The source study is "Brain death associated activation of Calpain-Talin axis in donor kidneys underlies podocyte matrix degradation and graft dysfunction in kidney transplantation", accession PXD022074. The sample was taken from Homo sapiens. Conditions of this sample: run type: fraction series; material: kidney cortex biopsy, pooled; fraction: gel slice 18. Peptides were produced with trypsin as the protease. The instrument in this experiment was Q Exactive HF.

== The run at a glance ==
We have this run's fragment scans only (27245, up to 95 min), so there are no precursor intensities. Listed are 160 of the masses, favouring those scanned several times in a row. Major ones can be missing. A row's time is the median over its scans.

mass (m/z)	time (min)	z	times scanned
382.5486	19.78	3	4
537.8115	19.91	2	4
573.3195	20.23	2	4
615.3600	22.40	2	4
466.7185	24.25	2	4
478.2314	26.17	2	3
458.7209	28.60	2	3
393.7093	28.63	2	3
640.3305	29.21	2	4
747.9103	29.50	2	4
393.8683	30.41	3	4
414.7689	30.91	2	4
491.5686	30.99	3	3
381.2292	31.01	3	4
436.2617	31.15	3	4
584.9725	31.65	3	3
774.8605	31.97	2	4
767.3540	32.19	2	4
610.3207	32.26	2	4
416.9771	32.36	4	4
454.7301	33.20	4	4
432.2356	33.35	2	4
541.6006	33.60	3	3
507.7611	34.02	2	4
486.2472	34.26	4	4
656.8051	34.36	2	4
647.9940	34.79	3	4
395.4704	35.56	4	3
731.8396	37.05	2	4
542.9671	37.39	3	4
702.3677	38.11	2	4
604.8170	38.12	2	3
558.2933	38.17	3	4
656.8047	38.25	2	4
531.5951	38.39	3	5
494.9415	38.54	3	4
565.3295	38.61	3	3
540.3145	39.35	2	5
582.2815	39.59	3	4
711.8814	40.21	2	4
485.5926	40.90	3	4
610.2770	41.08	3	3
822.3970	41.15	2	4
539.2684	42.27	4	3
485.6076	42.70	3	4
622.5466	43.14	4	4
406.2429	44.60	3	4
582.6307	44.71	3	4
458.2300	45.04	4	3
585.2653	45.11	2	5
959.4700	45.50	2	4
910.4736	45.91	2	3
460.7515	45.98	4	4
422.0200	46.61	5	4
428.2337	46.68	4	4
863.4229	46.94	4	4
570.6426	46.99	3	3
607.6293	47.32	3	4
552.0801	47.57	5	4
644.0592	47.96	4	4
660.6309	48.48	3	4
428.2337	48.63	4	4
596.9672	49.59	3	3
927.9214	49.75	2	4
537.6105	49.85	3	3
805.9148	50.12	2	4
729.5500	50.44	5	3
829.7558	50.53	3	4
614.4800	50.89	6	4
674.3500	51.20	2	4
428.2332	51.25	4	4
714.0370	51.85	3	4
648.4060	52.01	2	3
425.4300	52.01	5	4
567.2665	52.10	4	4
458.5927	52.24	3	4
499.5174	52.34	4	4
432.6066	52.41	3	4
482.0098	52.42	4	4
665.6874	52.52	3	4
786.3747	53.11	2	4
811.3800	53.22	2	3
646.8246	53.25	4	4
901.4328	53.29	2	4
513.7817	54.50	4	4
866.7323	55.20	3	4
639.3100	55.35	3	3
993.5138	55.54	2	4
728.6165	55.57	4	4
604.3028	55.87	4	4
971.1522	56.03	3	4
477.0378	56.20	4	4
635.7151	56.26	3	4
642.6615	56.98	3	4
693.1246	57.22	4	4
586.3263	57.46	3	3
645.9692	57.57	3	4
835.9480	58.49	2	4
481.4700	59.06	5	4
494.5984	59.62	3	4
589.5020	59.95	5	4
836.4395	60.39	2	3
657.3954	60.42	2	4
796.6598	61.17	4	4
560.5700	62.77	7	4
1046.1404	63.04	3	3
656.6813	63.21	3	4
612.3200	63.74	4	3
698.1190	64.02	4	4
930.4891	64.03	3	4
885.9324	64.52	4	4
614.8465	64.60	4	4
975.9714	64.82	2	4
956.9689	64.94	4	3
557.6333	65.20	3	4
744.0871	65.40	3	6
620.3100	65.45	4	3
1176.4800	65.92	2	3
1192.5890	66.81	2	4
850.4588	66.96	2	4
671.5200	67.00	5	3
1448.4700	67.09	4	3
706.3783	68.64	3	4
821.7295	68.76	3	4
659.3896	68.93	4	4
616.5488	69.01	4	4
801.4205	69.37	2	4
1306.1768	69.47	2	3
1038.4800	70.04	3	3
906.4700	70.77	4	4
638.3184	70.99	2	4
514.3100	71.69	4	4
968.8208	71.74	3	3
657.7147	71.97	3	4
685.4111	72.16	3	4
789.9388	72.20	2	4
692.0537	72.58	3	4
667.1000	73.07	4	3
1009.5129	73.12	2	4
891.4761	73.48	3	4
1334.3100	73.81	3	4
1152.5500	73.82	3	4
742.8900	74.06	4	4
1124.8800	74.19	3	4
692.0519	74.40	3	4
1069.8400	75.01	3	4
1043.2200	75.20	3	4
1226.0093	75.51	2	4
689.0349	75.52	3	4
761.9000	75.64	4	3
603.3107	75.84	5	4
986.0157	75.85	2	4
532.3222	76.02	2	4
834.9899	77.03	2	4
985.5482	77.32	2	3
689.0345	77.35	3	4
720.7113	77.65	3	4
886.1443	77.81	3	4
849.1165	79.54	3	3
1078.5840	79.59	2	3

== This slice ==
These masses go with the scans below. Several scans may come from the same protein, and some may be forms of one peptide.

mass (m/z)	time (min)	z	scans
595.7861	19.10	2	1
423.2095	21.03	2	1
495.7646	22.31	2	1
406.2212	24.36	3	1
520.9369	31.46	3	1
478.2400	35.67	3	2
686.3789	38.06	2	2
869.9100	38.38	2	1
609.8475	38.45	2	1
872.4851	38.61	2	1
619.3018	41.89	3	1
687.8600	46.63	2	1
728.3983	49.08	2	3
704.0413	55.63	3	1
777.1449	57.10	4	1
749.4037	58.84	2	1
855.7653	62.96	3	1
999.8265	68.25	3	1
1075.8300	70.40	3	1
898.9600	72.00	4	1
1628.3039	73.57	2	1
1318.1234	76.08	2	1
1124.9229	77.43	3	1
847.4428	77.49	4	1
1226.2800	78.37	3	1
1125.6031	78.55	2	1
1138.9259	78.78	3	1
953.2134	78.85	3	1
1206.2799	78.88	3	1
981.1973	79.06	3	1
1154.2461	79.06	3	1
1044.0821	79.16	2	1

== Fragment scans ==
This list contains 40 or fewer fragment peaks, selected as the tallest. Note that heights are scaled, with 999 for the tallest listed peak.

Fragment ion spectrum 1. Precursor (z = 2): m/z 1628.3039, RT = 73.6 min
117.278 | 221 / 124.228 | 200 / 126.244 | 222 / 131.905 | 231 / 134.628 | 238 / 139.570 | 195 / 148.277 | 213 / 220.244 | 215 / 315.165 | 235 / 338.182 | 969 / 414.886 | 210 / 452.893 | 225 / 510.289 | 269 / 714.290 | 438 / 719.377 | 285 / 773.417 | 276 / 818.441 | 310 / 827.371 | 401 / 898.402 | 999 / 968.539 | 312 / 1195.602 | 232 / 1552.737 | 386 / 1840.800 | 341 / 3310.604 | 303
Shortlist:
- LYQSNLVLVSAINGAC[Carbamidomethyl]PAGGC[Carbamidomethyl]LVALTC[Carbamidomethyl]DYR	90%
Source protein: Enoyl-CoA delta isomerase 1, mitochondrial (ECI1, P42126)
Peak annotations: 315.165: int. SNL, 338.182: y2, 714.290: y5, 719.377: b6, 818.441: b7, 827.371: y6, 898.402: y7, 1552.737: y14, 1840.800: y17

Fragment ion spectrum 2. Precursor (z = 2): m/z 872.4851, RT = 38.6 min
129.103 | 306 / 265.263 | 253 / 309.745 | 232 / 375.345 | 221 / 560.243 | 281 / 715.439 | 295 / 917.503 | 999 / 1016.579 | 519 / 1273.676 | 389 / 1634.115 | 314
Shortlist:
- KLTQEQVSDSQVLIR	90%
Source protein: ER membrane protein complex subunit 3 (EMC3, Q9P0I2)
Peak annotations: 715.439: y6, 917.503: y8, 1016.579: y9, 1273.676: y11

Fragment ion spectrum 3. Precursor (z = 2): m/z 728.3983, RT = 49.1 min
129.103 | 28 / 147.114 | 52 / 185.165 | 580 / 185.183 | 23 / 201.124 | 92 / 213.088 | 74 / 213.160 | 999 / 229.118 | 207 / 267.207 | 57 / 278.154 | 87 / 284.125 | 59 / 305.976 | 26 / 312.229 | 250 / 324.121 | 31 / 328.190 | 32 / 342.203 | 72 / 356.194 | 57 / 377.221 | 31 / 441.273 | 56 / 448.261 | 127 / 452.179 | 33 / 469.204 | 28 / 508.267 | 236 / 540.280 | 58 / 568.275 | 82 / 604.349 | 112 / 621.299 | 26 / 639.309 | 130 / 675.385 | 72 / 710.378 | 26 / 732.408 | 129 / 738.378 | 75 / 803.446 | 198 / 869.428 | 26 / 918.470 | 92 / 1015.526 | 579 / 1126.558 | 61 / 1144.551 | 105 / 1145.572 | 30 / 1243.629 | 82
Shortlist:
- VLVEPDAGAGVAVMK	99%
Source protein: Enoyl-CoA delta isomerase 1, mitochondrial (ECI1, P42126)
Peak annotations: 129.103: y1-H2O, 147.114: y1, 185.165: a2, 201.124: int. VE-CO, 213.088: int. PD, 213.160: b2, 229.118: int. VE, 278.154: y2, 284.125: int. PDA, 312.229: b3, 342.203: int. LVE, 377.221: y3, 441.273: b4, 448.261: y4, 469.204: int. PDAGAG, 508.267: y11++, 604.349: y6, 675.385: y7, 732.408: y8, 803.446: y9, 918.470: y10, 1015.526: y11, 1126.558: y12-H2O, 1243.629: y13

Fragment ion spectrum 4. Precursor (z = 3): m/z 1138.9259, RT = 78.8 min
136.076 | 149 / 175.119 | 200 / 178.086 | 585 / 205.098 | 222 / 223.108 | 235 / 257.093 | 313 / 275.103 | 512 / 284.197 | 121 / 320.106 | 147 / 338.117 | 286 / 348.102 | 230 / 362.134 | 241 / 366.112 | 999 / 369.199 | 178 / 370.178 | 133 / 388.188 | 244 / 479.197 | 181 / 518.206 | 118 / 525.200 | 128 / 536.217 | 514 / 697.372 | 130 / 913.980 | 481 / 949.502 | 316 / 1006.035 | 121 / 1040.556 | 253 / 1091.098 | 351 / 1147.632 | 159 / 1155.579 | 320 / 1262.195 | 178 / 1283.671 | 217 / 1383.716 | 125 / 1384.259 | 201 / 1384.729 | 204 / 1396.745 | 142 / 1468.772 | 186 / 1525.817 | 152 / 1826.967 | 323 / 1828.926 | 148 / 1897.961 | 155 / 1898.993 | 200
Shortlist:
- [Acetyl]-YC[Carbamidomethyl]IGLNETQLGIIAPFWLKDTLENTIGHR	90%
Source protein: Enoyl-CoA delta isomerase 1, mitochondrial (ECI1, P42126)
Peak annotations: 136.076: imm. Y, 175.119: y1, 178.086: a1, 284.197: int. IGL, 338.117: a2, 348.102: b2-H2O, 366.112: b2, 369.199: y3, 479.197: b3, 518.206: b4-H2O, 536.217: b4, 697.372: y6, 913.980: y15++, 949.502: y16++, 1006.035: y17++, 1040.556: y9, 1091.098: y19++, 1147.632: y20++, 1155.579: y10, 1262.195: y22++, 1283.671: y11, 1383.716: y24++, 1396.745: y12, 1468.772: y26++, 1826.967: y15, 1897.961: y16

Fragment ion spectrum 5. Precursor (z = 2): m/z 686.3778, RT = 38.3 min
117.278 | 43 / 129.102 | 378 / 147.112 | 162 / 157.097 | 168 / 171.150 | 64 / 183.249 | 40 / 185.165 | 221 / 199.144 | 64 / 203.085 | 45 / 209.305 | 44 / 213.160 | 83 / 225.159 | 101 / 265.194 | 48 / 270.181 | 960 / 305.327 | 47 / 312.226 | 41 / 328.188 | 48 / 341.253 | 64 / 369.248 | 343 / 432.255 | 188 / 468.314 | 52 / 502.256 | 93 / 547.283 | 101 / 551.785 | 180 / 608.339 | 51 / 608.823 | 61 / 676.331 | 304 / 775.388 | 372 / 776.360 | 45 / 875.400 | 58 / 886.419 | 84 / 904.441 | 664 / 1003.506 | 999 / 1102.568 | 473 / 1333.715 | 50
Shortlist:
- GVIVVEVEDREK	99%
Source protein: Translational activator of cytochrome c oxidase 1 (TACO1, Q9BSH4)
Peak annotations: 129.102: a2, 147.112: y1, 157.097: b2, 171.150: int. VV-CO, 185.165: int. VI-CO, 199.144: int. VV, 213.160: int. VI, 270.181: b3, 312.226: int. VIV, 328.188: int. VVE, 341.253: a4, 369.248: b4, 432.255: y3, 468.314: b5, 502.256: y8++, 547.283: y4, 551.785: y9++, 608.339: y10++, 676.331: y5, 775.388: y6, 886.419: y7-H2O, 904.441: y7, 1003.506: y8, 1102.568: y9

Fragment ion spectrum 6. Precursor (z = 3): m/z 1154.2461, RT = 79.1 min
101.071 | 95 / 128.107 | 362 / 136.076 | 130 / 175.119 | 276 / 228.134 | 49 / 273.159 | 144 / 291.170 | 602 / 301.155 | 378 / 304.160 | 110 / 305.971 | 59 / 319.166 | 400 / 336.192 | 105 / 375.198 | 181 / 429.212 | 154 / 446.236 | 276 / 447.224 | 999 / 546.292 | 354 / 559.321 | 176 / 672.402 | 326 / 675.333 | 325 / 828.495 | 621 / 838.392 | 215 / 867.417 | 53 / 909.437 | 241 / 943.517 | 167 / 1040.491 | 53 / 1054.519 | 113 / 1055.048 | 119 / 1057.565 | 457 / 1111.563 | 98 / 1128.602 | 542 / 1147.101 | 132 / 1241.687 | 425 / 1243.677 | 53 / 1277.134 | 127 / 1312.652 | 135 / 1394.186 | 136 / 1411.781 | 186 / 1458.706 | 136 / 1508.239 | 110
Shortlist:
- [Acetyl]-LYQVEYAMEAIGHAGTC[Carbamidomethyl]LGILANDGVLLAAER	90%
Source protein: Proteasome subunit alpha type-4 (PSMA4, P25789)
Peak annotations: 101.071: imm. Q, 128.107: a1, 136.076: imm. Y, 175.119: y1, 228.134: int. QV, 291.170: a2, 301.155: b2-H2O, 304.160: y2, 319.166: b2, 375.198: y3, 429.212: b3-H2O, 446.236: y4, 447.224: b3, 546.292: b4, 559.321: y5, 672.402: y6, 675.333: b5, 828.495: y8, 838.392: b6, 909.437: b7, 943.517: y9, 1057.565: y10, 1111.563: y11-NH3, 1128.602: y11, 1241.687: y12, 1411.781: y14, 1508.239: b28++

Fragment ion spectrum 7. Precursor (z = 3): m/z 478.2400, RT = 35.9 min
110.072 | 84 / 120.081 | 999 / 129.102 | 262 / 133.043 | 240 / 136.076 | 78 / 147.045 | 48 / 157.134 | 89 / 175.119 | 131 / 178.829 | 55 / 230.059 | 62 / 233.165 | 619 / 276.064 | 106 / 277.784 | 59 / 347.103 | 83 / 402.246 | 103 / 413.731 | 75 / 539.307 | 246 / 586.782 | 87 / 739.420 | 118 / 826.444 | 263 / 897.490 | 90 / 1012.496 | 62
Shortlist:
- FIC[Carbamidomethyl]DASSLHQVR	99%
Source protein: Translational activator of cytochrome c oxidase 1 (TACO1, Q9BSH4)
Peak annotations: 110.072: imm. H, 120.081: imm. F, 133.043: imm. C(cam), 175.119: y1, 233.165: a2, 276.064: int. C[Carbamidomethyl]D, 347.103: int. C[Carbamidomethyl]DA, 402.246: y3, 413.731: y7++, 539.307: y4, 586.782: y10++, 739.420: y6, 826.444: y7, 897.490: y8

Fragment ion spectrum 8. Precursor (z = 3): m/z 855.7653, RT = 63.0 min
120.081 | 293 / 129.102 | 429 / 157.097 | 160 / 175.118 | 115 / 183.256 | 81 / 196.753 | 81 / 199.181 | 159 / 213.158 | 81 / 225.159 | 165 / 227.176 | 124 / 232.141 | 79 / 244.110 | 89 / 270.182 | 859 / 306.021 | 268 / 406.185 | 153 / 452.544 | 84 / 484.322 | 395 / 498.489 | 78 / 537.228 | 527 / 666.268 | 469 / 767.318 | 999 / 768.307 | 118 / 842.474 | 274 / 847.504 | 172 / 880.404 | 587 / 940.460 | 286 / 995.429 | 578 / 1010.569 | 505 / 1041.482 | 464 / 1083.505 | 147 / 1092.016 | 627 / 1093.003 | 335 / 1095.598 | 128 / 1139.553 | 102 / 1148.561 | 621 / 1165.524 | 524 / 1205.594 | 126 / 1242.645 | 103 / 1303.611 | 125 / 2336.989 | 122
Shortlist:
- GVILTSDRPGVFSAGLDLTEMC[Propionamide]GR	90%
Source protein: Enoyl-CoA delta isomerase 1, mitochondrial (ECI1, P42126)
Peak annotations: 120.081: imm. F, 129.102: a2, 157.097: b2, 175.118: y1, 199.181: int. IL-CO, 213.158: int. VI, 227.176: int. IL, 232.141: y2, 270.182: b3, 406.185: y3, 537.228: y4, 666.268: y5, 767.318: y6, 842.474: b8, 880.404: y7, 940.460: y17++, 995.429: y8, 1041.482: y19++, 1083.505: y20-NH3++, 1092.016: y20++, 1139.553: y21-H2O++, 1148.561: y21++, 1165.524: y10

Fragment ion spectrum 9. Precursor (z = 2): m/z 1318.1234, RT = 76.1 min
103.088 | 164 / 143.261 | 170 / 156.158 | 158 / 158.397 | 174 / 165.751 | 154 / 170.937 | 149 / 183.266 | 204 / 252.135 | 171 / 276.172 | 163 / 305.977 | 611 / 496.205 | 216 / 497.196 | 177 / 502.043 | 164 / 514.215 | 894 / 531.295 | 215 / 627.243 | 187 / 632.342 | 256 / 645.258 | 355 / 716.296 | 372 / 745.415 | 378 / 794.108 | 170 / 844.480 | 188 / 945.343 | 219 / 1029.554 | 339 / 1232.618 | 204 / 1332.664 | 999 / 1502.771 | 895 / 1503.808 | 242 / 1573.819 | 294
Shortlist:
- [Acetyl]-LNEDMAC[Carbamidomethyl]SVAGITSDANVLTNELR	40%
- another sequence or form	60%
Source protein: Proteasome subunit alpha type-4 (PSMA4, P25789), if the peptide is right
Peak annotations: 252.135: b2-H2O, 496.205: b4-H2O, 497.196: b4-NH3, 514.215: b4, 531.295: y4, 627.243: b5-H2O, 632.342: y5, 645.258: b5, 716.296: b6, 745.415: y6, 844.480: y7, 945.343: b8-H2O, 1029.554: y9, 1332.664: y12, 1502.771: y14, 1573.819: y15

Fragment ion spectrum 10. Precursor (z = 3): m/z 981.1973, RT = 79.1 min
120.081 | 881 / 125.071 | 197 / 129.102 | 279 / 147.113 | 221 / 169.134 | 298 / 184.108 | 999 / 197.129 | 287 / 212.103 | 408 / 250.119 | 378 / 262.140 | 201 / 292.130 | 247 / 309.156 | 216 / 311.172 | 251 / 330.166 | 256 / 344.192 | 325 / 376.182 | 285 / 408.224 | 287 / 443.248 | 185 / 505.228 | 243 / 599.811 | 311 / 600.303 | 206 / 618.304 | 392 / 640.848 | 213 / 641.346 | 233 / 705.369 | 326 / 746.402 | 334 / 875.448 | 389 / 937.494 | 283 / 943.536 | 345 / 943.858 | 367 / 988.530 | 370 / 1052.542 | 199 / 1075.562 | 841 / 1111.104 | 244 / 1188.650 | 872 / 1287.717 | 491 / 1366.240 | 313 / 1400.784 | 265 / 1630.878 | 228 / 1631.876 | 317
Shortlist:
- NPPVNSLSLEFLTELVISLEKLENDK	99%
Source protein: Enoyl-CoA delta isomerase 1, mitochondrial (ECI1, P42126)
Peak annotations: 120.081: imm. F, 129.102: y1-H2O, 147.113: y1, 169.134: int. PV-CO, 184.108: a2, 197.129: int. PV, 212.103: b2, 262.140: y2, 292.130: b3-NH3, 309.156: b3, 311.172: int. PVN, 330.166: int. SLE, 376.182: y3, 408.224: b4, 443.248: int. LSLE, 505.228: y4, 600.303: y5-H2O, 618.304: y5, 746.402: y6, 875.448: y7, 988.530: y8, 1075.562: y9, 1188.650: y10, 1287.717: y11, 1400.784: y12, 1630.878: y14, 1631.876: y14 M+1

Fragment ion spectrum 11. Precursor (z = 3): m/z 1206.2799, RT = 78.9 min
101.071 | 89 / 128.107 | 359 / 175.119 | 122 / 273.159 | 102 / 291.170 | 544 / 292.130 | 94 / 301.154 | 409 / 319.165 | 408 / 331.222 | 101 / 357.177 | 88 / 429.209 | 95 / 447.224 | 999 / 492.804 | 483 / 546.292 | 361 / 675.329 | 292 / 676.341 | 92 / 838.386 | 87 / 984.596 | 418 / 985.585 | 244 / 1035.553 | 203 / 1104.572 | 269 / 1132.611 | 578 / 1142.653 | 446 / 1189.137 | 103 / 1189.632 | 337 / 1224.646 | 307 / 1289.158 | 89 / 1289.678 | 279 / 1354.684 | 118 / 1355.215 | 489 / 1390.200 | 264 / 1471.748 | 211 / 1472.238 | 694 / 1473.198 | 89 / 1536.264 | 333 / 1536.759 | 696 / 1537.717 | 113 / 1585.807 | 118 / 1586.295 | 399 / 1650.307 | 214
Shortlist:
- [Acetyl]-LYQVEYAMEAIGHAGTC[Carbamidomethyl]LGILANDGVLLAAERR	40%
- another sequence or form	60%
Source protein: Proteasome subunit alpha type-4 (PSMA4, P25789), if the peptide is right
Peak annotations: 101.071: imm. Q, 128.107: a1, 175.119: y1, 291.170: a2, 292.130: int. YQ, 301.154: b2-H2O, 319.165: b2, 331.222: y2, 357.177: int. QVE, 429.209: b3-H2O, 447.224: b3, 492.804: y9++, 546.292: b4, 675.329: b5, 838.386: b6, 984.596: y9, 1035.553: y20++, 1132.611: y22++, 1189.137: y23++, 1224.646: y24++, 1289.158: y25++, 1354.684: y26++, 1390.200: y27++, 1471.748: y28++, 1472.238: y28++ M+1, 1536.264: y29++, 1536.759: y29++ M+1, 1585.807: y30++

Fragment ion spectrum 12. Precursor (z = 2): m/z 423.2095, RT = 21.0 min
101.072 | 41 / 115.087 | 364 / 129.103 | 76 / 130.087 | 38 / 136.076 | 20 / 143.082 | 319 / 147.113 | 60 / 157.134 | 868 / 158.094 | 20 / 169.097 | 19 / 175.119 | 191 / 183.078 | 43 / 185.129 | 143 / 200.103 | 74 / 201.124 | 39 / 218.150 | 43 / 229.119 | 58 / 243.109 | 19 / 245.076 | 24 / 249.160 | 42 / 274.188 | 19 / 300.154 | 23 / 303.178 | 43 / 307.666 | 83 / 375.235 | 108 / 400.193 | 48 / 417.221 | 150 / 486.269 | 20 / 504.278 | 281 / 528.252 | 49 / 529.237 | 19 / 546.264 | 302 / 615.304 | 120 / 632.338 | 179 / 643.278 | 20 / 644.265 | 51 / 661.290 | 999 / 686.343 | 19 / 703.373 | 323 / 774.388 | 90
Shortlist:
- ALDENQR	99%
Source protein: Large ribosomal subunit protein mL46 (MRPL46, Q9H2W6)
Peak annotations: 101.072: imm. Q, 157.134: a2, 158.094: y1-NH3, 175.119: y1, 185.129: b2, 201.124: int. LD-CO, 229.119: int. LD, 243.109: int. NQ, 245.076: int. DE, 300.154: b3, 303.178: y2, 400.193: y3-NH3, 417.221: y3, 528.252: y4-H2O, 529.237: y4-NH3, 546.264: y4, 643.278: y5-H2O, 644.265: y5-NH3, 661.290: y5
Probable co-eluting peptide: AAAQETVR (2+, m/z 423.23): 143.082: b2, 274.188: y2, 375.235: y3, 504.278: y4, 632.338: y5, 703.373: y6

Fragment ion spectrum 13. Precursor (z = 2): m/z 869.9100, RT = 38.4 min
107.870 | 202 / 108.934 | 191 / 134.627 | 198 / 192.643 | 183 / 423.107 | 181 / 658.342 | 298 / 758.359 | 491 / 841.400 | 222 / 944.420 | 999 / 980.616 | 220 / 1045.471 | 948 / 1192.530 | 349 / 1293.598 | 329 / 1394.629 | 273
Shortlist:
- ASSVTTFTGEPNTC[Carbamidomethyl]PR[Methyl]	35%
- another sequence or form	65%
Source protein: Cysteine-rich protein 2 (CRIP2, P52943), if the peptide is right
Peak annotations: 758.359: y6, 944.420: y8, 1045.471: y9, 1192.530: b12, 1293.598: b13, 1394.629: y12

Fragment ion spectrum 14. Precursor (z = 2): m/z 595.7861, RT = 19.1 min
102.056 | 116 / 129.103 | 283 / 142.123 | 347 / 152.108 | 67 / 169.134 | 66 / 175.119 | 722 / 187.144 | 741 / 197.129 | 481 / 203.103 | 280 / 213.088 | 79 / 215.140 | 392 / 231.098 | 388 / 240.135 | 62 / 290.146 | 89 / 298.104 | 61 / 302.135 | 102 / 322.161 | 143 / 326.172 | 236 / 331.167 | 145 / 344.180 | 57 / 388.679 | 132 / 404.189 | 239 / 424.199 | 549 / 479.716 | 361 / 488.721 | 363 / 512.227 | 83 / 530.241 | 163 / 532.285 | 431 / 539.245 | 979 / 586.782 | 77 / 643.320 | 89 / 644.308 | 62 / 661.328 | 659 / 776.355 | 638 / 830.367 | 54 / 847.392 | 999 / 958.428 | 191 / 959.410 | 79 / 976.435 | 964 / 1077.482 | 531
Shortlist:
- ITEADEKNDR	99%
Source protein: Large ribosomal subunit protein mL46 (MRPL46, Q9H2W6)
Peak annotations: 102.056: imm. E, 175.119: y1, 187.144: a2, 197.129: b2-H2O, 203.103: int. TE-CO, 213.088: int. TE-H2O, 215.140: b2, 231.098: int. TE, 290.146: y2, 302.135: int. TEA, 322.161: y5-H2O++, 326.172: b3-H2O, 331.167: y5++, 344.180: b3, 388.679: y6++, 404.189: y3, 424.199: y7++, 479.716: y8-H2O++, 488.721: y8++, 530.241: b5, 532.285: y4, 539.245: y9++, 586.782: p-H2O++, 643.320: y5-H2O, 661.328: y5, 776.355: y6, 830.367: y7-NH3, 847.392: y7, 958.428: y8-H2O, 959.410: y8-NH3, 976.435: y8, 1077.482: y9

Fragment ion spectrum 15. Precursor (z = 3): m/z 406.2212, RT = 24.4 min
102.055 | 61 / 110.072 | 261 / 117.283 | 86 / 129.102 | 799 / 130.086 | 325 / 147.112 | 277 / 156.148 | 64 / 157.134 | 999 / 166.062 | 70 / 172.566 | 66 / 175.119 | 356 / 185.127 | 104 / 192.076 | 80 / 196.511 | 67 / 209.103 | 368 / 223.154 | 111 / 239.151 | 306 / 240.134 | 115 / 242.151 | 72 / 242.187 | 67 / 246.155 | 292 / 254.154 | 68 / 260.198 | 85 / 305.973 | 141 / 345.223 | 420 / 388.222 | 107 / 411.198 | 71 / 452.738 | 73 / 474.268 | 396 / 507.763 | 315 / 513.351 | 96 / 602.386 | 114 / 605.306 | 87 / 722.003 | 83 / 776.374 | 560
Shortlist:
- AIQKGNMEVAR	99%
Source protein: Charged multivesicular body protein 1b (CHMP1B, Q7LBR1)
Peak annotations: 102.055: imm. E, 157.134: a2, 175.119: y1, 185.127: b2, 242.151: int. IQ, 246.155: y2, 345.223: y3, 452.738: y8++, 474.268: y4, 507.763: y9-H2O++, 605.306: y5, 776.374: y7

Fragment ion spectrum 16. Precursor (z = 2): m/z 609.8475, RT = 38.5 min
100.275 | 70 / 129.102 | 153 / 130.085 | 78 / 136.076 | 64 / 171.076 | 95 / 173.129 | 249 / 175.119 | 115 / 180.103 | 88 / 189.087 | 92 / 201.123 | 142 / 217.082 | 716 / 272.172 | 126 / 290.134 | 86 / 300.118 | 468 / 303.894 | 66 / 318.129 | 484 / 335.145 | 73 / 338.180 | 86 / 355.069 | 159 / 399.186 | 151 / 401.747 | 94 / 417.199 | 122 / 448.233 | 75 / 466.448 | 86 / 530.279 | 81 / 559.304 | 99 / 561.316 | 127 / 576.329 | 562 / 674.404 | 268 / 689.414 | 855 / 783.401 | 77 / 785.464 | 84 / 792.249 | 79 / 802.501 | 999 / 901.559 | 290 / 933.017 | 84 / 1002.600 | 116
Shortlist:
- TDTVLILC[Carbamidomethyl]RK	99%
Source protein: Calcyclin-binding protein (CACYBP, Q9HB71)
Peak annotations: 129.102: y1-H2O, 130.085: y1-NH3, 173.129: int. TV-CO, 189.087: a2, 201.123: int. TV, 217.082: b2, 290.134: a3, 300.118: b3-H2O, 318.129: b3, 399.186: b4-H2O, 401.747: y6++, 417.199: b4, 530.279: b5, 559.304: y4-NH3, 576.329: y4, 689.414: y5, 785.464: y6-NH3, 802.501: y6, 901.559: y7, 1002.600: y8

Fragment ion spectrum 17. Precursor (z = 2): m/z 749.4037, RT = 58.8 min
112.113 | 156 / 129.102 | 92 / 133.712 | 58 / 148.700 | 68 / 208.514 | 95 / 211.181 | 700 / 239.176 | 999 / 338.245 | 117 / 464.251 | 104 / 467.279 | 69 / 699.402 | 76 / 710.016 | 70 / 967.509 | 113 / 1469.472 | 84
Shortlist:
- [Delta:H(2)C(2)]-VLVEPDAGAGVAVM[Oxidation]K	40%
- another sequence or form	60%
Source protein: Enoyl-CoA delta isomerase 1, mitochondrial (ECI1, P42126), if the peptide is right
Peak annotations: 129.102: y1-H2O, 211.181: a2, 239.176: b2, 338.245: b3, 464.251: y4, 467.279: b4

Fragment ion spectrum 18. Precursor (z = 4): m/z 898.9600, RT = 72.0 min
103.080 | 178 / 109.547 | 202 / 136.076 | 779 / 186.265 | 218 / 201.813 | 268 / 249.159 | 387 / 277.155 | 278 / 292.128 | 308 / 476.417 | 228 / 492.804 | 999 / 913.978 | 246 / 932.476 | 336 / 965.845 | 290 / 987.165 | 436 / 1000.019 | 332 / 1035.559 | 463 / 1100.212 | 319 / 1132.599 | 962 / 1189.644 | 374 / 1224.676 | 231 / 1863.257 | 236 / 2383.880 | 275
Shortlist:
- LYQVEYAM[Oxidation]EAIGHAGTC[Carbamidomethyl]LGILANDGVLLAAERR picked at isotope +2	55%
- another sequence or form	45%
Source protein: Proteasome subunit alpha type-4 (PSMA4, P25789), if the peptide is right
Peak annotations: 136.076: imm. Y, 249.159: a2, 277.155: b2, 292.128: int. YQ, 492.804: y9++, 932.476: y27+++, 1035.559: y20++, 1132.599: y22++, 1224.676: y24++

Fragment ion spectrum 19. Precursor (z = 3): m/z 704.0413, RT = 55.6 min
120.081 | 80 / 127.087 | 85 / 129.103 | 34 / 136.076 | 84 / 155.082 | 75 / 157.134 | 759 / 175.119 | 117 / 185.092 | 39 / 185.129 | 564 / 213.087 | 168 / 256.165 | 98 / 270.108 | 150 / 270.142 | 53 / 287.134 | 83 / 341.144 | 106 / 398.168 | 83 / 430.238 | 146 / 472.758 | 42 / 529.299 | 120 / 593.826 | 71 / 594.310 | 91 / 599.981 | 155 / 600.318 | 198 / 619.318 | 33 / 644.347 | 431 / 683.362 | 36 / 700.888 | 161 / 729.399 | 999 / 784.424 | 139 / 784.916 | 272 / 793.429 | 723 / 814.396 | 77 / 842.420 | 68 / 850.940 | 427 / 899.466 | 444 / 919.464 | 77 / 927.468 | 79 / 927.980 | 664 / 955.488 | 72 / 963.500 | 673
Shortlist:
- ALAGPDQGITEILMNRPSAR	99%
Source protein: Enoyl-CoA hydratase domain-containing protein 2, mitochondrial (ECHDC2, Q86YB7)
Peak annotations: 127.087: int. GP-CO, 155.082: int. GP, 157.134: a2, 175.119: y1, 185.092: int. PS, 185.129: b2, 213.087: int. PD, 256.165: b3, 270.108: int. GPD, 341.144: int. PDQ, 398.168: int. GPDQ, 430.238: y4, 472.758: y8++, 529.299: y9++, 593.826: y10++, 644.347: y11++, 683.362: y6-NH3, 700.888: y12++, 729.399: y13++, 784.424: y14-H2O++, 784.916: y14-NH3++, 793.429: y14++, 814.396: y7-NH3, 842.420: y15-NH3++, 850.940: y15++, 899.466: y16++, 919.464: y17-NH3++, 927.980: y17++, 963.500: y18++

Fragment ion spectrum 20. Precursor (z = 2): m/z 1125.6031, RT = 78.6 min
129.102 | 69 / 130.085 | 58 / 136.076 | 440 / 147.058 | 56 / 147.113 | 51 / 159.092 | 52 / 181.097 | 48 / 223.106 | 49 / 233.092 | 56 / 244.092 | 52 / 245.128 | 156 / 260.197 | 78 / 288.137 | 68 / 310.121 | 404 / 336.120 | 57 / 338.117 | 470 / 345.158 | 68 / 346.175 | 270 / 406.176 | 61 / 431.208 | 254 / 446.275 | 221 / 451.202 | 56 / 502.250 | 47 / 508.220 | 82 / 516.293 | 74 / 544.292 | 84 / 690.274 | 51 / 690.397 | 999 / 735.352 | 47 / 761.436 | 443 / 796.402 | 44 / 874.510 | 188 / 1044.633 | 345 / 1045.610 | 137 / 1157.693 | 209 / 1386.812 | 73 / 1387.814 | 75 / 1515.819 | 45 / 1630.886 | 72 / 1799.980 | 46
Shortlist:
- YC[Propionamide]IGLNETQLGIIAPFWLK	75%
- another sequence or form	25%
Source protein: Enoyl-CoA delta isomerase 1, mitochondrial (ECI1, P42126), if the peptide is right
Peak annotations: 129.102: y1-H2O, 130.085: y1-NH3, 136.076: imm. Y, 147.113: y1, 159.092: imm. W, 244.092: int. NE, 245.128: int. PF, 260.197: y2, 288.137: int. C[Propionamide]I, 310.121: a2, 338.117: b2, 345.158: int. C[Propionamide]IG, 431.208: int. PFW, 446.275: y3, 451.202: b3, 508.220: b4, 544.292: int. PFWL, 690.397: y5, 735.352: b6, 761.436: y6, 874.510: y7, 1044.633: y9, 1157.693: y10, 1386.812: y12, 1387.814: y12 M+1, 1799.980: y16

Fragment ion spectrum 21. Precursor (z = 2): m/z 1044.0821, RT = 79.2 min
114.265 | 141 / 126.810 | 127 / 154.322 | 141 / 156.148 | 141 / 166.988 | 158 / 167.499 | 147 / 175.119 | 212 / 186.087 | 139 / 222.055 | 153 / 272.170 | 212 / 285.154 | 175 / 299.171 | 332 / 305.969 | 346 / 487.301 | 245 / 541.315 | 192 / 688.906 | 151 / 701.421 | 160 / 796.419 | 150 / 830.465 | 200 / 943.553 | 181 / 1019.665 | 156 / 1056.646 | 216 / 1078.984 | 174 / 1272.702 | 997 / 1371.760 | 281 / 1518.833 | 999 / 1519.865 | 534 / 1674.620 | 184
Shortlist:
- NALGNVFVSELLETLAQLR	99%
Source protein: Enoyl-CoA hydratase domain-containing protein 2, mitochondrial (ECHDC2, Q86YB7)
Peak annotations: 175.119: y1, 186.087: b2, 285.154: int. LGN, 299.171: b3, 487.301: y4, 701.421: y6, 830.465: y7, 943.553: y8, 1056.646: y9, 1272.702: y11, 1371.760: y12, 1518.833: y13

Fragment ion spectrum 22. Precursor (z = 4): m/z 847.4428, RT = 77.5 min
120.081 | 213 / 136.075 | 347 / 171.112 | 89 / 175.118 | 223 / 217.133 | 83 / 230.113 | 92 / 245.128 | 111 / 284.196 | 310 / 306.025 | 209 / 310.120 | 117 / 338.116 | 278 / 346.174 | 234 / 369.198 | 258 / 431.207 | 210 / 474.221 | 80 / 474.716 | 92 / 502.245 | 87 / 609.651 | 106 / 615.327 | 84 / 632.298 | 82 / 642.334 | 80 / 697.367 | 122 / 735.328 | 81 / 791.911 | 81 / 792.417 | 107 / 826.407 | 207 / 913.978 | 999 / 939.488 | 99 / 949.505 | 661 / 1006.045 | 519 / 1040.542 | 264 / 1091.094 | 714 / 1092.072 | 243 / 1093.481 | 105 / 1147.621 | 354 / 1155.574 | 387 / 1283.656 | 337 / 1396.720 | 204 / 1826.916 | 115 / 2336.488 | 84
Against scan 4, the neutral mass is about 28.01 Da lighter. Shared peaks include scan 4's y10, y11, y12, y15++, y16++, y17++, y19++ and y20++.
Shortlist:
- YC[Propionamide]IGLNETQLGIIAPFWLKDTLENTIGHR	75%
- another sequence or form	25%
Source protein: Enoyl-CoA delta isomerase 1, mitochondrial (ECI1, P42126), if the peptide is right
Peak annotations: 120.081: imm. F, 136.075: imm. Y, 171.112: int. IG, 175.118: y1, 217.133: int. PF-CO, 230.113: int. TQ, 245.128: int. PF, 284.196: int. IGL, 310.120: a2, 338.116: b2, 369.198: y3, 431.207: int. PFW, 502.245: int. APFW, 609.651: y15+++, 642.334: y11++, 697.367: y6, 791.911: y13++, 792.417: y13++ M+1, 826.407: y7, 913.978: y15++, 939.488: y8, 949.505: y16++, 1006.045: y17++, 1040.542: y9, 1091.094: y19++, 1093.481: b9, 1147.621: y20++, 1155.574: y10, 1283.656: y11, 1396.720: y12, 1826.916: y15

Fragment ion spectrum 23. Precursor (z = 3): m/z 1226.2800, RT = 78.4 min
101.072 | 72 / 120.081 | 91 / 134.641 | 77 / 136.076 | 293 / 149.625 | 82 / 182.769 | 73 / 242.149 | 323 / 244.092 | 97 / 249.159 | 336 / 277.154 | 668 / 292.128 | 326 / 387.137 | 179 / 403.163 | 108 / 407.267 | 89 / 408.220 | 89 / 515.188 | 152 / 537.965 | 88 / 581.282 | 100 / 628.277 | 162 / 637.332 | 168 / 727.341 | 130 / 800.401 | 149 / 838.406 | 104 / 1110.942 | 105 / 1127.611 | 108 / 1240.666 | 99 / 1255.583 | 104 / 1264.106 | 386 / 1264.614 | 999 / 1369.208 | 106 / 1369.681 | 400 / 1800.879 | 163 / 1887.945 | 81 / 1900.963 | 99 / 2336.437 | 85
Shortlist:
- YLLQYQEPIPC[Carbamidomethyl]EQ[Deamidated]LVTALC[Carbamidomethyl]DIKQAYTQFGGK picked at isotope +1	75%
- YLLQYQEPIPC[Carbamidomethyl]EQLVTALC[Carbamidomethyl]DIKQAYTQFGGK picked at isotope +2	10%
- another sequence or form	15%
Either deamidation, or the instrument picked a heavier isotope.
Source protein: Proteasome subunit alpha type-4 (PSMA4, P25789)
Peak annotations, assuming the first: 101.072: imm. Q, 120.081: imm. F, 136.076: imm. Y, 242.149: int. LQ, 249.159: a2, 277.154: b2, 292.128: int. QY, 408.220: y4, 637.332: y6, 800.401: y7, 1240.666: y11, 1255.583: y22-H2O++, 1264.614: y22++, 1369.681: y24++, 1800.879: y16

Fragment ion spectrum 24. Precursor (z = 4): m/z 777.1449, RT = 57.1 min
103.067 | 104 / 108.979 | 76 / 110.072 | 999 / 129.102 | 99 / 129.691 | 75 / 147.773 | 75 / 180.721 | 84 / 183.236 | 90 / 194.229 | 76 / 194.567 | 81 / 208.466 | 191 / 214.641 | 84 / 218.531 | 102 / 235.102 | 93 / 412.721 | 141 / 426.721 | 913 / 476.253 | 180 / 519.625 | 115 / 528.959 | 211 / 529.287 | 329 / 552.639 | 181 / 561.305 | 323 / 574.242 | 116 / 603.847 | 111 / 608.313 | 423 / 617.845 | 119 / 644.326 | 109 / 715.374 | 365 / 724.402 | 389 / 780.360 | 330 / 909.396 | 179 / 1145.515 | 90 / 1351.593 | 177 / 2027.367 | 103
Shortlist:
- RLSGTEAHVLGLVNHAVAQNEEGDAAYQR	90%
Source protein: Enoyl-CoA hydratase domain-containing protein 2, mitochondrial (ECHDC2, Q86YB7)
Peak annotations: 110.072: imm. H, 426.721: b8++, 476.253: b9++, 528.959: b15+++, 552.639: b16+++, 561.305: b11++, 608.313: y5, 617.845: b12++, 644.326: b6, 715.374: b7, 724.402: b14++, 780.360: y7, 909.396: y8, 1351.593: y12

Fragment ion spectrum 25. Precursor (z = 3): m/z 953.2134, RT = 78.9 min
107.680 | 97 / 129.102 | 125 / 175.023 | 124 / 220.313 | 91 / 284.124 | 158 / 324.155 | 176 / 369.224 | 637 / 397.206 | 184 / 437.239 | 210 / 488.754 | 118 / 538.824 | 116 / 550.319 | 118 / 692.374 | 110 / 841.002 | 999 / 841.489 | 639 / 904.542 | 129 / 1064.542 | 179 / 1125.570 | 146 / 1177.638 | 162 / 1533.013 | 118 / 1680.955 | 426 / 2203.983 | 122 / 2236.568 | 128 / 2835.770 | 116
Shortlist:
- LPADPSLALDALPPELLVQVLSHVPPR	60%
- another sequence or form	40%
Source protein: F-box only protein 17 (FBXO17, Q96EF6), if the peptide is right
Peak annotations: 284.124: int. PAD, 324.155: int. PPE, 369.224: y3, 397.206: b4, 437.239: int. LPPE, 550.319: int. PPELL, 692.374: y6, 841.002: y15++, 904.542: y8, 1064.542: b11, 1177.638: b12, 1680.955: y15

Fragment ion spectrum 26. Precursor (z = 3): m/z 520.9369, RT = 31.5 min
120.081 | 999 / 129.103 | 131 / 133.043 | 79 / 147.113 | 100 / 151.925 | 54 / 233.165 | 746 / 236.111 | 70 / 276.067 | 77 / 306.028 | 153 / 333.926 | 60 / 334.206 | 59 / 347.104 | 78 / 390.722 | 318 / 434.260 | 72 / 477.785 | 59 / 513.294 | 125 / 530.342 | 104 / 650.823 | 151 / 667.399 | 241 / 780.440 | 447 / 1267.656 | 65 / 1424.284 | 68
Relative to scan 7, this peptide measures about 128.09 Da heavier. Moved by the same mass, divided by the ion's charge: that scan's y3 to 530.342 (y4 here), y4 to 667.399 (y5 here), y7++ to 477.785 (y8++ here), y10++ to 650.823 (y11++ here).
Shortlist:
- FIC[Carbamidomethyl]DASSLHQVRK	99%
Source protein: Translational activator of cytochrome c oxidase 1 (TACO1, Q9BSH4)
Peak annotations: 120.081: imm. F, 129.103: y1-H2O, 133.043: imm. C(cam), 147.113: y1, 233.165: a2, 276.067: int. C[Carbamidomethyl]D, 334.206: y5++, 347.104: int. C[Carbamidomethyl]DA, 434.260: y7++, 477.785: y8++, 513.294: y9++, 530.342: y4, 650.823: y11++, 667.399: y5

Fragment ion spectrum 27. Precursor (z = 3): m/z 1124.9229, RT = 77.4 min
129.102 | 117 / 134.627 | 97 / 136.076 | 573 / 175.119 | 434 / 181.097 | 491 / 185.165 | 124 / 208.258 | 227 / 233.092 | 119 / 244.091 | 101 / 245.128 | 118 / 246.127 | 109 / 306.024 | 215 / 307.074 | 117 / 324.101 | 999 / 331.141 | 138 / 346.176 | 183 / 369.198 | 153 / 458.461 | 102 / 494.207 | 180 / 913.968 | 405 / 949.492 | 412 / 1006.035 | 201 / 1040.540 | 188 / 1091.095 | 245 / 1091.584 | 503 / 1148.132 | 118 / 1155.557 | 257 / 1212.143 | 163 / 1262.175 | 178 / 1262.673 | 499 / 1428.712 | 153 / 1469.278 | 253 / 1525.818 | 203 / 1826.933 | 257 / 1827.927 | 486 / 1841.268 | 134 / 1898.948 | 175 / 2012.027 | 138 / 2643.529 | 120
Relative to scan 4, the neutral mass is about 42.01 Da lighter. Shared peaks include scan 4's y9, y10, y15, y15++, y16++, y17++, y19++ and y22++. Shifted by that mass: that scan's b2 to 324.101, b4 to 494.207.
Shortlist:
- YC[Carbamidomethyl]IGLNETQLGIIAPFWLKDTLENTIGHR	90%
Source protein: Enoyl-CoA delta isomerase 1, mitochondrial (ECI1, P42126)
Peak annotations: 136.076: imm. Y, 175.119: y1, 244.091: int. NE, 245.128: int. PF, 324.101: b2, 331.141: int. C[Carbamidomethyl]IG, 369.198: y3, 494.207: b4, 913.968: y15++, 949.492: y16++, 1006.035: y17++, 1040.540: y9, 1091.095: y19++, 1155.557: y10, 1262.175: y22++, 1262.673: y22++ M+1, 1826.933: y15, 1827.927: y15 M+1

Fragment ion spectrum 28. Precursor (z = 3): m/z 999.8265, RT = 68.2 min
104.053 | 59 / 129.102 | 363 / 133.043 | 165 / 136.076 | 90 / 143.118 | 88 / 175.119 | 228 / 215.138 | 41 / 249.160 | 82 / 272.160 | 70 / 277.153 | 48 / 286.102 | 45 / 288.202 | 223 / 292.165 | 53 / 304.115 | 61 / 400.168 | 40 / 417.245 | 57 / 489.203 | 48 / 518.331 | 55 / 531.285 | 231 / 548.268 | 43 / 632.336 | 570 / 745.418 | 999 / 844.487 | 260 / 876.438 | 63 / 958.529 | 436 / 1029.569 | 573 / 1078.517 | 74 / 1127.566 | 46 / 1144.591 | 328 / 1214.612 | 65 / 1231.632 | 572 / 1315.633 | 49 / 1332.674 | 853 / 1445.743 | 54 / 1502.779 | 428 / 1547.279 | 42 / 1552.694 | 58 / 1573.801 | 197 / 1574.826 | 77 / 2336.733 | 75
Shortlist:
- IYKLNEDMAC[Carbamidomethyl]SVAGITSDANVLTNELR	99%
Source protein: Proteasome subunit alpha type-4 (PSMA4, P25789)
Peak annotations: 104.053: imm. M, 133.043: imm. C(cam), 136.076: imm. Y, 175.119: y1, 215.138: int. IT, 249.160: a2, 272.160: int. GIT, 277.153: b2, 286.102: int. TSD-H2O, 288.202: y2, 292.165: int. YK, 304.115: int. TSD, 417.245: y3, 518.331: b4, 531.285: y4, 632.336: y5, 745.418: y6, 844.487: y7, 876.438: b7, 958.529: y8, 1029.569: y9, 1078.517: b9, 1127.566: y10-NH3, 1144.591: y10, 1214.612: y11-NH3, 1231.632: y11, 1315.633: y12-NH3, 1332.674: y12, 1445.743: y13, 1502.779: y14, 1552.694: b14, 1573.801: y15

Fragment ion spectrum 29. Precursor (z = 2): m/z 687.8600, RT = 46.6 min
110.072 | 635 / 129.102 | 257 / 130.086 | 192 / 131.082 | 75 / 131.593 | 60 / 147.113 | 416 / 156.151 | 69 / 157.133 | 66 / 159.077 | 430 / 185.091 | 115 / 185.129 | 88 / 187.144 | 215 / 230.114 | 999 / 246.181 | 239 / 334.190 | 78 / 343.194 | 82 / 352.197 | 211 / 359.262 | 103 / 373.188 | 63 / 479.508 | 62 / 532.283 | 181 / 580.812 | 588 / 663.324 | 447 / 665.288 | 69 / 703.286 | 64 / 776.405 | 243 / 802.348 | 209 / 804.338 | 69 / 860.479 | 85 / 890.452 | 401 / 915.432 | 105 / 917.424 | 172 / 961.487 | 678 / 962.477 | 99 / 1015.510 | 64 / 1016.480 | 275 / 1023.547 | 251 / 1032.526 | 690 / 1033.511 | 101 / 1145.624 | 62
Shortlist:
- SAALAANLMNSGVR	99%
Source protein: 15-hydroxyprostaglandin dehydrogenase [NAD(+)] (HPGD, P15428)
Peak annotations: 131.082: a2, 157.133: int. AL-CO, 159.077: b2, 185.129: int. AL, 230.114: b3, 343.194: b4, 532.283: y5, 663.324: y6, 776.405: y7, 890.452: y8, 961.487: y9, 1015.510: y10-NH3, 1032.526: y10, 1145.624: y11
Probable co-eluting peptide: TLHYEC[Carbamidomethyl]IVLVK (2+, m/z 687.88): 147.113: y1, 246.181: y2, 352.197: b3, 359.262: y3, 804.338: b6, 917.424: b7, 1016.480: b8, 1023.547: y8

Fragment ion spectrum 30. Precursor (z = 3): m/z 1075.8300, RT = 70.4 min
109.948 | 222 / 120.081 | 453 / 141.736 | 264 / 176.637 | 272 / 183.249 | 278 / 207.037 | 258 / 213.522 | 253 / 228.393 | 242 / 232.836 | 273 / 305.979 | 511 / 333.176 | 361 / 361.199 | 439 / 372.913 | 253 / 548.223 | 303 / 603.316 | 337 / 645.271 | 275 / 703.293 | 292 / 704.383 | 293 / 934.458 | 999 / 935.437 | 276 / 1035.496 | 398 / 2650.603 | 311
Shortlist:
- DGKTQDYVVGFTDLGNTDDFTTETLEWR picked at isotope +2	50%
- DGKTQDYVVGFTDLGN[Deamidated]TDDFTTETLEWR picked at isotope +1	10%
- another sequence or form	40%
Either deamidation, or the instrument picked a heavier isotope.
Source protein: Thioredoxin domain-containing protein 9 (TXNDC9, O14530), if the peptide is right
Peak annotations, assuming the first: 120.081: imm. F, 361.199: y2, 603.316: y4, 645.271: b6, 704.383: y5, 934.458: y7, 1035.496: y8

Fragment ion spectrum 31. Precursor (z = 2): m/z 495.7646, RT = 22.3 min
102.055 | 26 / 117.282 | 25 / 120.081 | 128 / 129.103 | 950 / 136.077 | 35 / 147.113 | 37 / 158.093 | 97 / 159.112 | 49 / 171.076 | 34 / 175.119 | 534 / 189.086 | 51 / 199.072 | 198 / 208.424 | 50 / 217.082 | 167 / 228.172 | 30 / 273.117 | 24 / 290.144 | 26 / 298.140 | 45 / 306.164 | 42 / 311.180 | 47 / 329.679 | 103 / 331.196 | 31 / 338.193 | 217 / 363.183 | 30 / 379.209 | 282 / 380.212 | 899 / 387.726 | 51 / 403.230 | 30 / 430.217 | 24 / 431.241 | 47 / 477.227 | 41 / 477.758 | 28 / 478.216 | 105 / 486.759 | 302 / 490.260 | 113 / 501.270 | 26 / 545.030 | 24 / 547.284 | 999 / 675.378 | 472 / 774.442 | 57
Shortlist:
- ESVKGSLDR	99%
Source protein: DCN1-like protein 1 (DCUN1D1, Q96GG9)
Peak annotations: 102.055: a1, 158.093: y1-NH3, 175.119: y1, 189.086: a2, 199.072: b2-H2O, 217.082: b2, 228.172: int. VK, 273.117: y2-NH3, 290.144: y2, 298.140: b3-H2O, 329.679: y6-NH3++, 338.193: y6++, 379.209: y7-NH3++, 387.726: y7++, 403.230: y3, 431.241: y8++, 486.759: p-H2O++, 490.260: y4, 501.270: b5, 547.284: y5, 675.378: y6, 774.442: y7

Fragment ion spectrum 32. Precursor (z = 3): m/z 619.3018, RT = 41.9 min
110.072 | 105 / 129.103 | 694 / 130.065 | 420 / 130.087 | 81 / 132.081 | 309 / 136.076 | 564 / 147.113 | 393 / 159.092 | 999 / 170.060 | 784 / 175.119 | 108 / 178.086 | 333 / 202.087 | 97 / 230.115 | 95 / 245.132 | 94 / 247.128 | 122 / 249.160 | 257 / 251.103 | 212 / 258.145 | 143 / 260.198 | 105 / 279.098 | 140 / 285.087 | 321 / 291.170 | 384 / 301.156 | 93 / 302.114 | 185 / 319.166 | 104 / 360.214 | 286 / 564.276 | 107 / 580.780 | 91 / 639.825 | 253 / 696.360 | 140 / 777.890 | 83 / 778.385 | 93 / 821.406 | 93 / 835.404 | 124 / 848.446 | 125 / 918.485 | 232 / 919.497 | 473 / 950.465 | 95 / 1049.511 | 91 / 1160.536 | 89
Shortlist:
- WDYLTQVEKEC[Carbamidomethyl]KEK	99%
Source protein: Calcyclin-binding protein (CACYBP, Q9HB71)
Peak annotations: 129.103: y1-H2O, 130.065: y2-NH3++, 130.087: y1-NH3, 136.076: imm. Y, 147.113: y1, 159.092: imm. W, 258.145: y2-H2O, 302.114: b2, 564.276: y4, 580.780: y9-NH3++, 639.825: y10++, 696.360: y11++, 777.890: y12++, 778.385: y12++ M+1, 821.406: y6, 835.404: y13++, 950.465: y7, 1049.511: y8, 1160.536: y9-NH3

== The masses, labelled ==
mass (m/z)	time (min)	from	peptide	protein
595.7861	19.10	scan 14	ITEADEKNDR	MRPL46
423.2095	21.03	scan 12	ALDENQR	MRPL46
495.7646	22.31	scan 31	ESVKGSLDR	DCUN1D1
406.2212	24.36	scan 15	AIQKGNMEVAR	CHMP1B
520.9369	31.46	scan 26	FIC[Carbamidomethyl]DASSLHQVRK	TACO1
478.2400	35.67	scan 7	FIC[Carbamidomethyl]DASSLHQVR	TACO1
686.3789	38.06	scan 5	GVIVVEVEDREK	TACO1
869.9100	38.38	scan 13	ASSVTTFTGEPNTC[Carbamidomethyl]PR[Methyl] (only a guess)	CRIP2, if the peptide is right
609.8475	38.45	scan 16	TDTVLILC[Carbamidomethyl]RK	CACYBP
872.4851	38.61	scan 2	KLTQEQVSDSQVLIR	EMC3
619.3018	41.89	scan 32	WDYLTQVEKEC[Carbamidomethyl]KEK	CACYBP
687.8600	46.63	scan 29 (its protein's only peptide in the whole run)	SAALAANLMNSGVR	HPGD (rests on one peptide)
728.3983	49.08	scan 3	VLVEPDAGAGVAVMK	ECI1
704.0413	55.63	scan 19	ALAGPDQGITEILMNRPSAR	ECHDC2
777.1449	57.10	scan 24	RLSGTEAHVLGLVNHAVAQNEEGDAAYQR	ECHDC2
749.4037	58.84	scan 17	[Delta:H(2)C(2)]-VLVEPDAGAGVAVM[Oxidation]K (only a guess)	ECI1, if the peptide is right
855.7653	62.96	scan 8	GVILTSDRPGVFSAGLDLTEMC[Propionamide]GR	ECI1
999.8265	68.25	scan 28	IYKLNEDMAC[Carbamidomethyl]SVAGITSDANVLTNELR	PSMA4
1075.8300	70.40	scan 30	DGKTQDYVVGFTDLGNTDDFTTETLEWR picked at isotope +2 (uncertain)	TXNDC9, if the peptide is right
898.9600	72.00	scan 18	LYQVEYAM[Oxidation]EAIGHAGTC[Carbamidomethyl]LGILANDGVLLAAERR picked at isotope +2 (uncertain)	PSMA4, if the peptide is right
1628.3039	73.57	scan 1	LYQSNLVLVSAINGAC[Carbamidomethyl]PAGGC[Carbamidomethyl]LVALTC[Carbamidomethyl]DYR	ECI1
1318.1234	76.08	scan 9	[Acetyl]-LNEDMAC[Carbamidomethyl]SVAGITSDANVLTNELR (only a guess)	PSMA4, if the peptide is right
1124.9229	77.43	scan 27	YC[Carbamidomethyl]IGLNETQLGIIAPFWLKDTLENTIGHR	ECI1
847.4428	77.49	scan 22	YC[Propionamide]IGLNETQLGIIAPFWLKDTLENTIGHR (uncertain)	ECI1, if the peptide is right
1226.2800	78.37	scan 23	YLLQYQEPIPC[Carbamidomethyl]EQ[Deamidated]LVTALC[Carbamidomethyl]DIKQAYTQFGGK picked at isotope +1 (uncertain)	PSMA4
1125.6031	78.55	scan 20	YC[Propionamide]IGLNETQLGIIAPFWLK (uncertain)	ECI1, if the peptide is right
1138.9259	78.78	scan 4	[Acetyl]-YC[Carbamidomethyl]IGLNETQLGIIAPFWLKDTLENTIGHR	ECI1
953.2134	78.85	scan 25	LPADPSLALDALPPELLVQVLSHVPPR (uncertain)	FBXO17, if the peptide is right
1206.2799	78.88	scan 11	[Acetyl]-LYQVEYAMEAIGHAGTC[Carbamidomethyl]LGILANDGVLLAAERR (only a guess)	PSMA4, if the peptide is right
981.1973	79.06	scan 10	NPPVNSLSLEFLTELVISLEKLENDK	ECI1
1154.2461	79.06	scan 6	[Acetyl]-LYQVEYAMEAIGHAGTC[Carbamidomethyl]LGILANDGVLLAAER	PSMA4
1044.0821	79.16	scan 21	NALGNVFVSELLETLAQLR	ECHDC2

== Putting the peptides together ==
- Scans 1, 3, 4, 8, 10 and 27: 5 peptides of Enoyl-CoA delta isomerase 1, mitochondrial (ECI1, P42126). These scans cover residues 47-61, 64-89, 93-116, 135-164 and 172-200 of its 302 residues. Scans 17, 20 and 22 may belong here too.
- Scans 5, 7 and 26: 3 peptides of Translational activator of cytochrome c oxidase 1 (TACO1, Q9BSH4). These scans cover residues 187-198 and 232-244 of its 297 residues.
- Scans 6, 23 and 28: 3 peptides of Proteasome subunit alpha type-4 (PSMA4, P25789). These scans cover residues 18-49, 65-91 and 97-127 of its 261 residues. Scans 9, 11 and 18 may belong here too.
- Scans 12 and 14: 2 peptides of Large ribosomal subunit protein mL46 (MRPL46, Q9H2W6). These scans cover residues 91-97 and 137-146 of its 279 residues.
- Scans 16 and 32: 2 peptides of Calcyclin-binding protein (CACYBP, Q9HB71). These scans cover residues 147-156 and 163-176 of its 228 residues.
- Scans 19, 21 and 24: 3 peptides of Enoyl-CoA hydratase domain-containing protein 2, mitochondrial (ECHDC2, Q86YB7). These scans cover residues 34-72 and 195-223 of its 292 residues.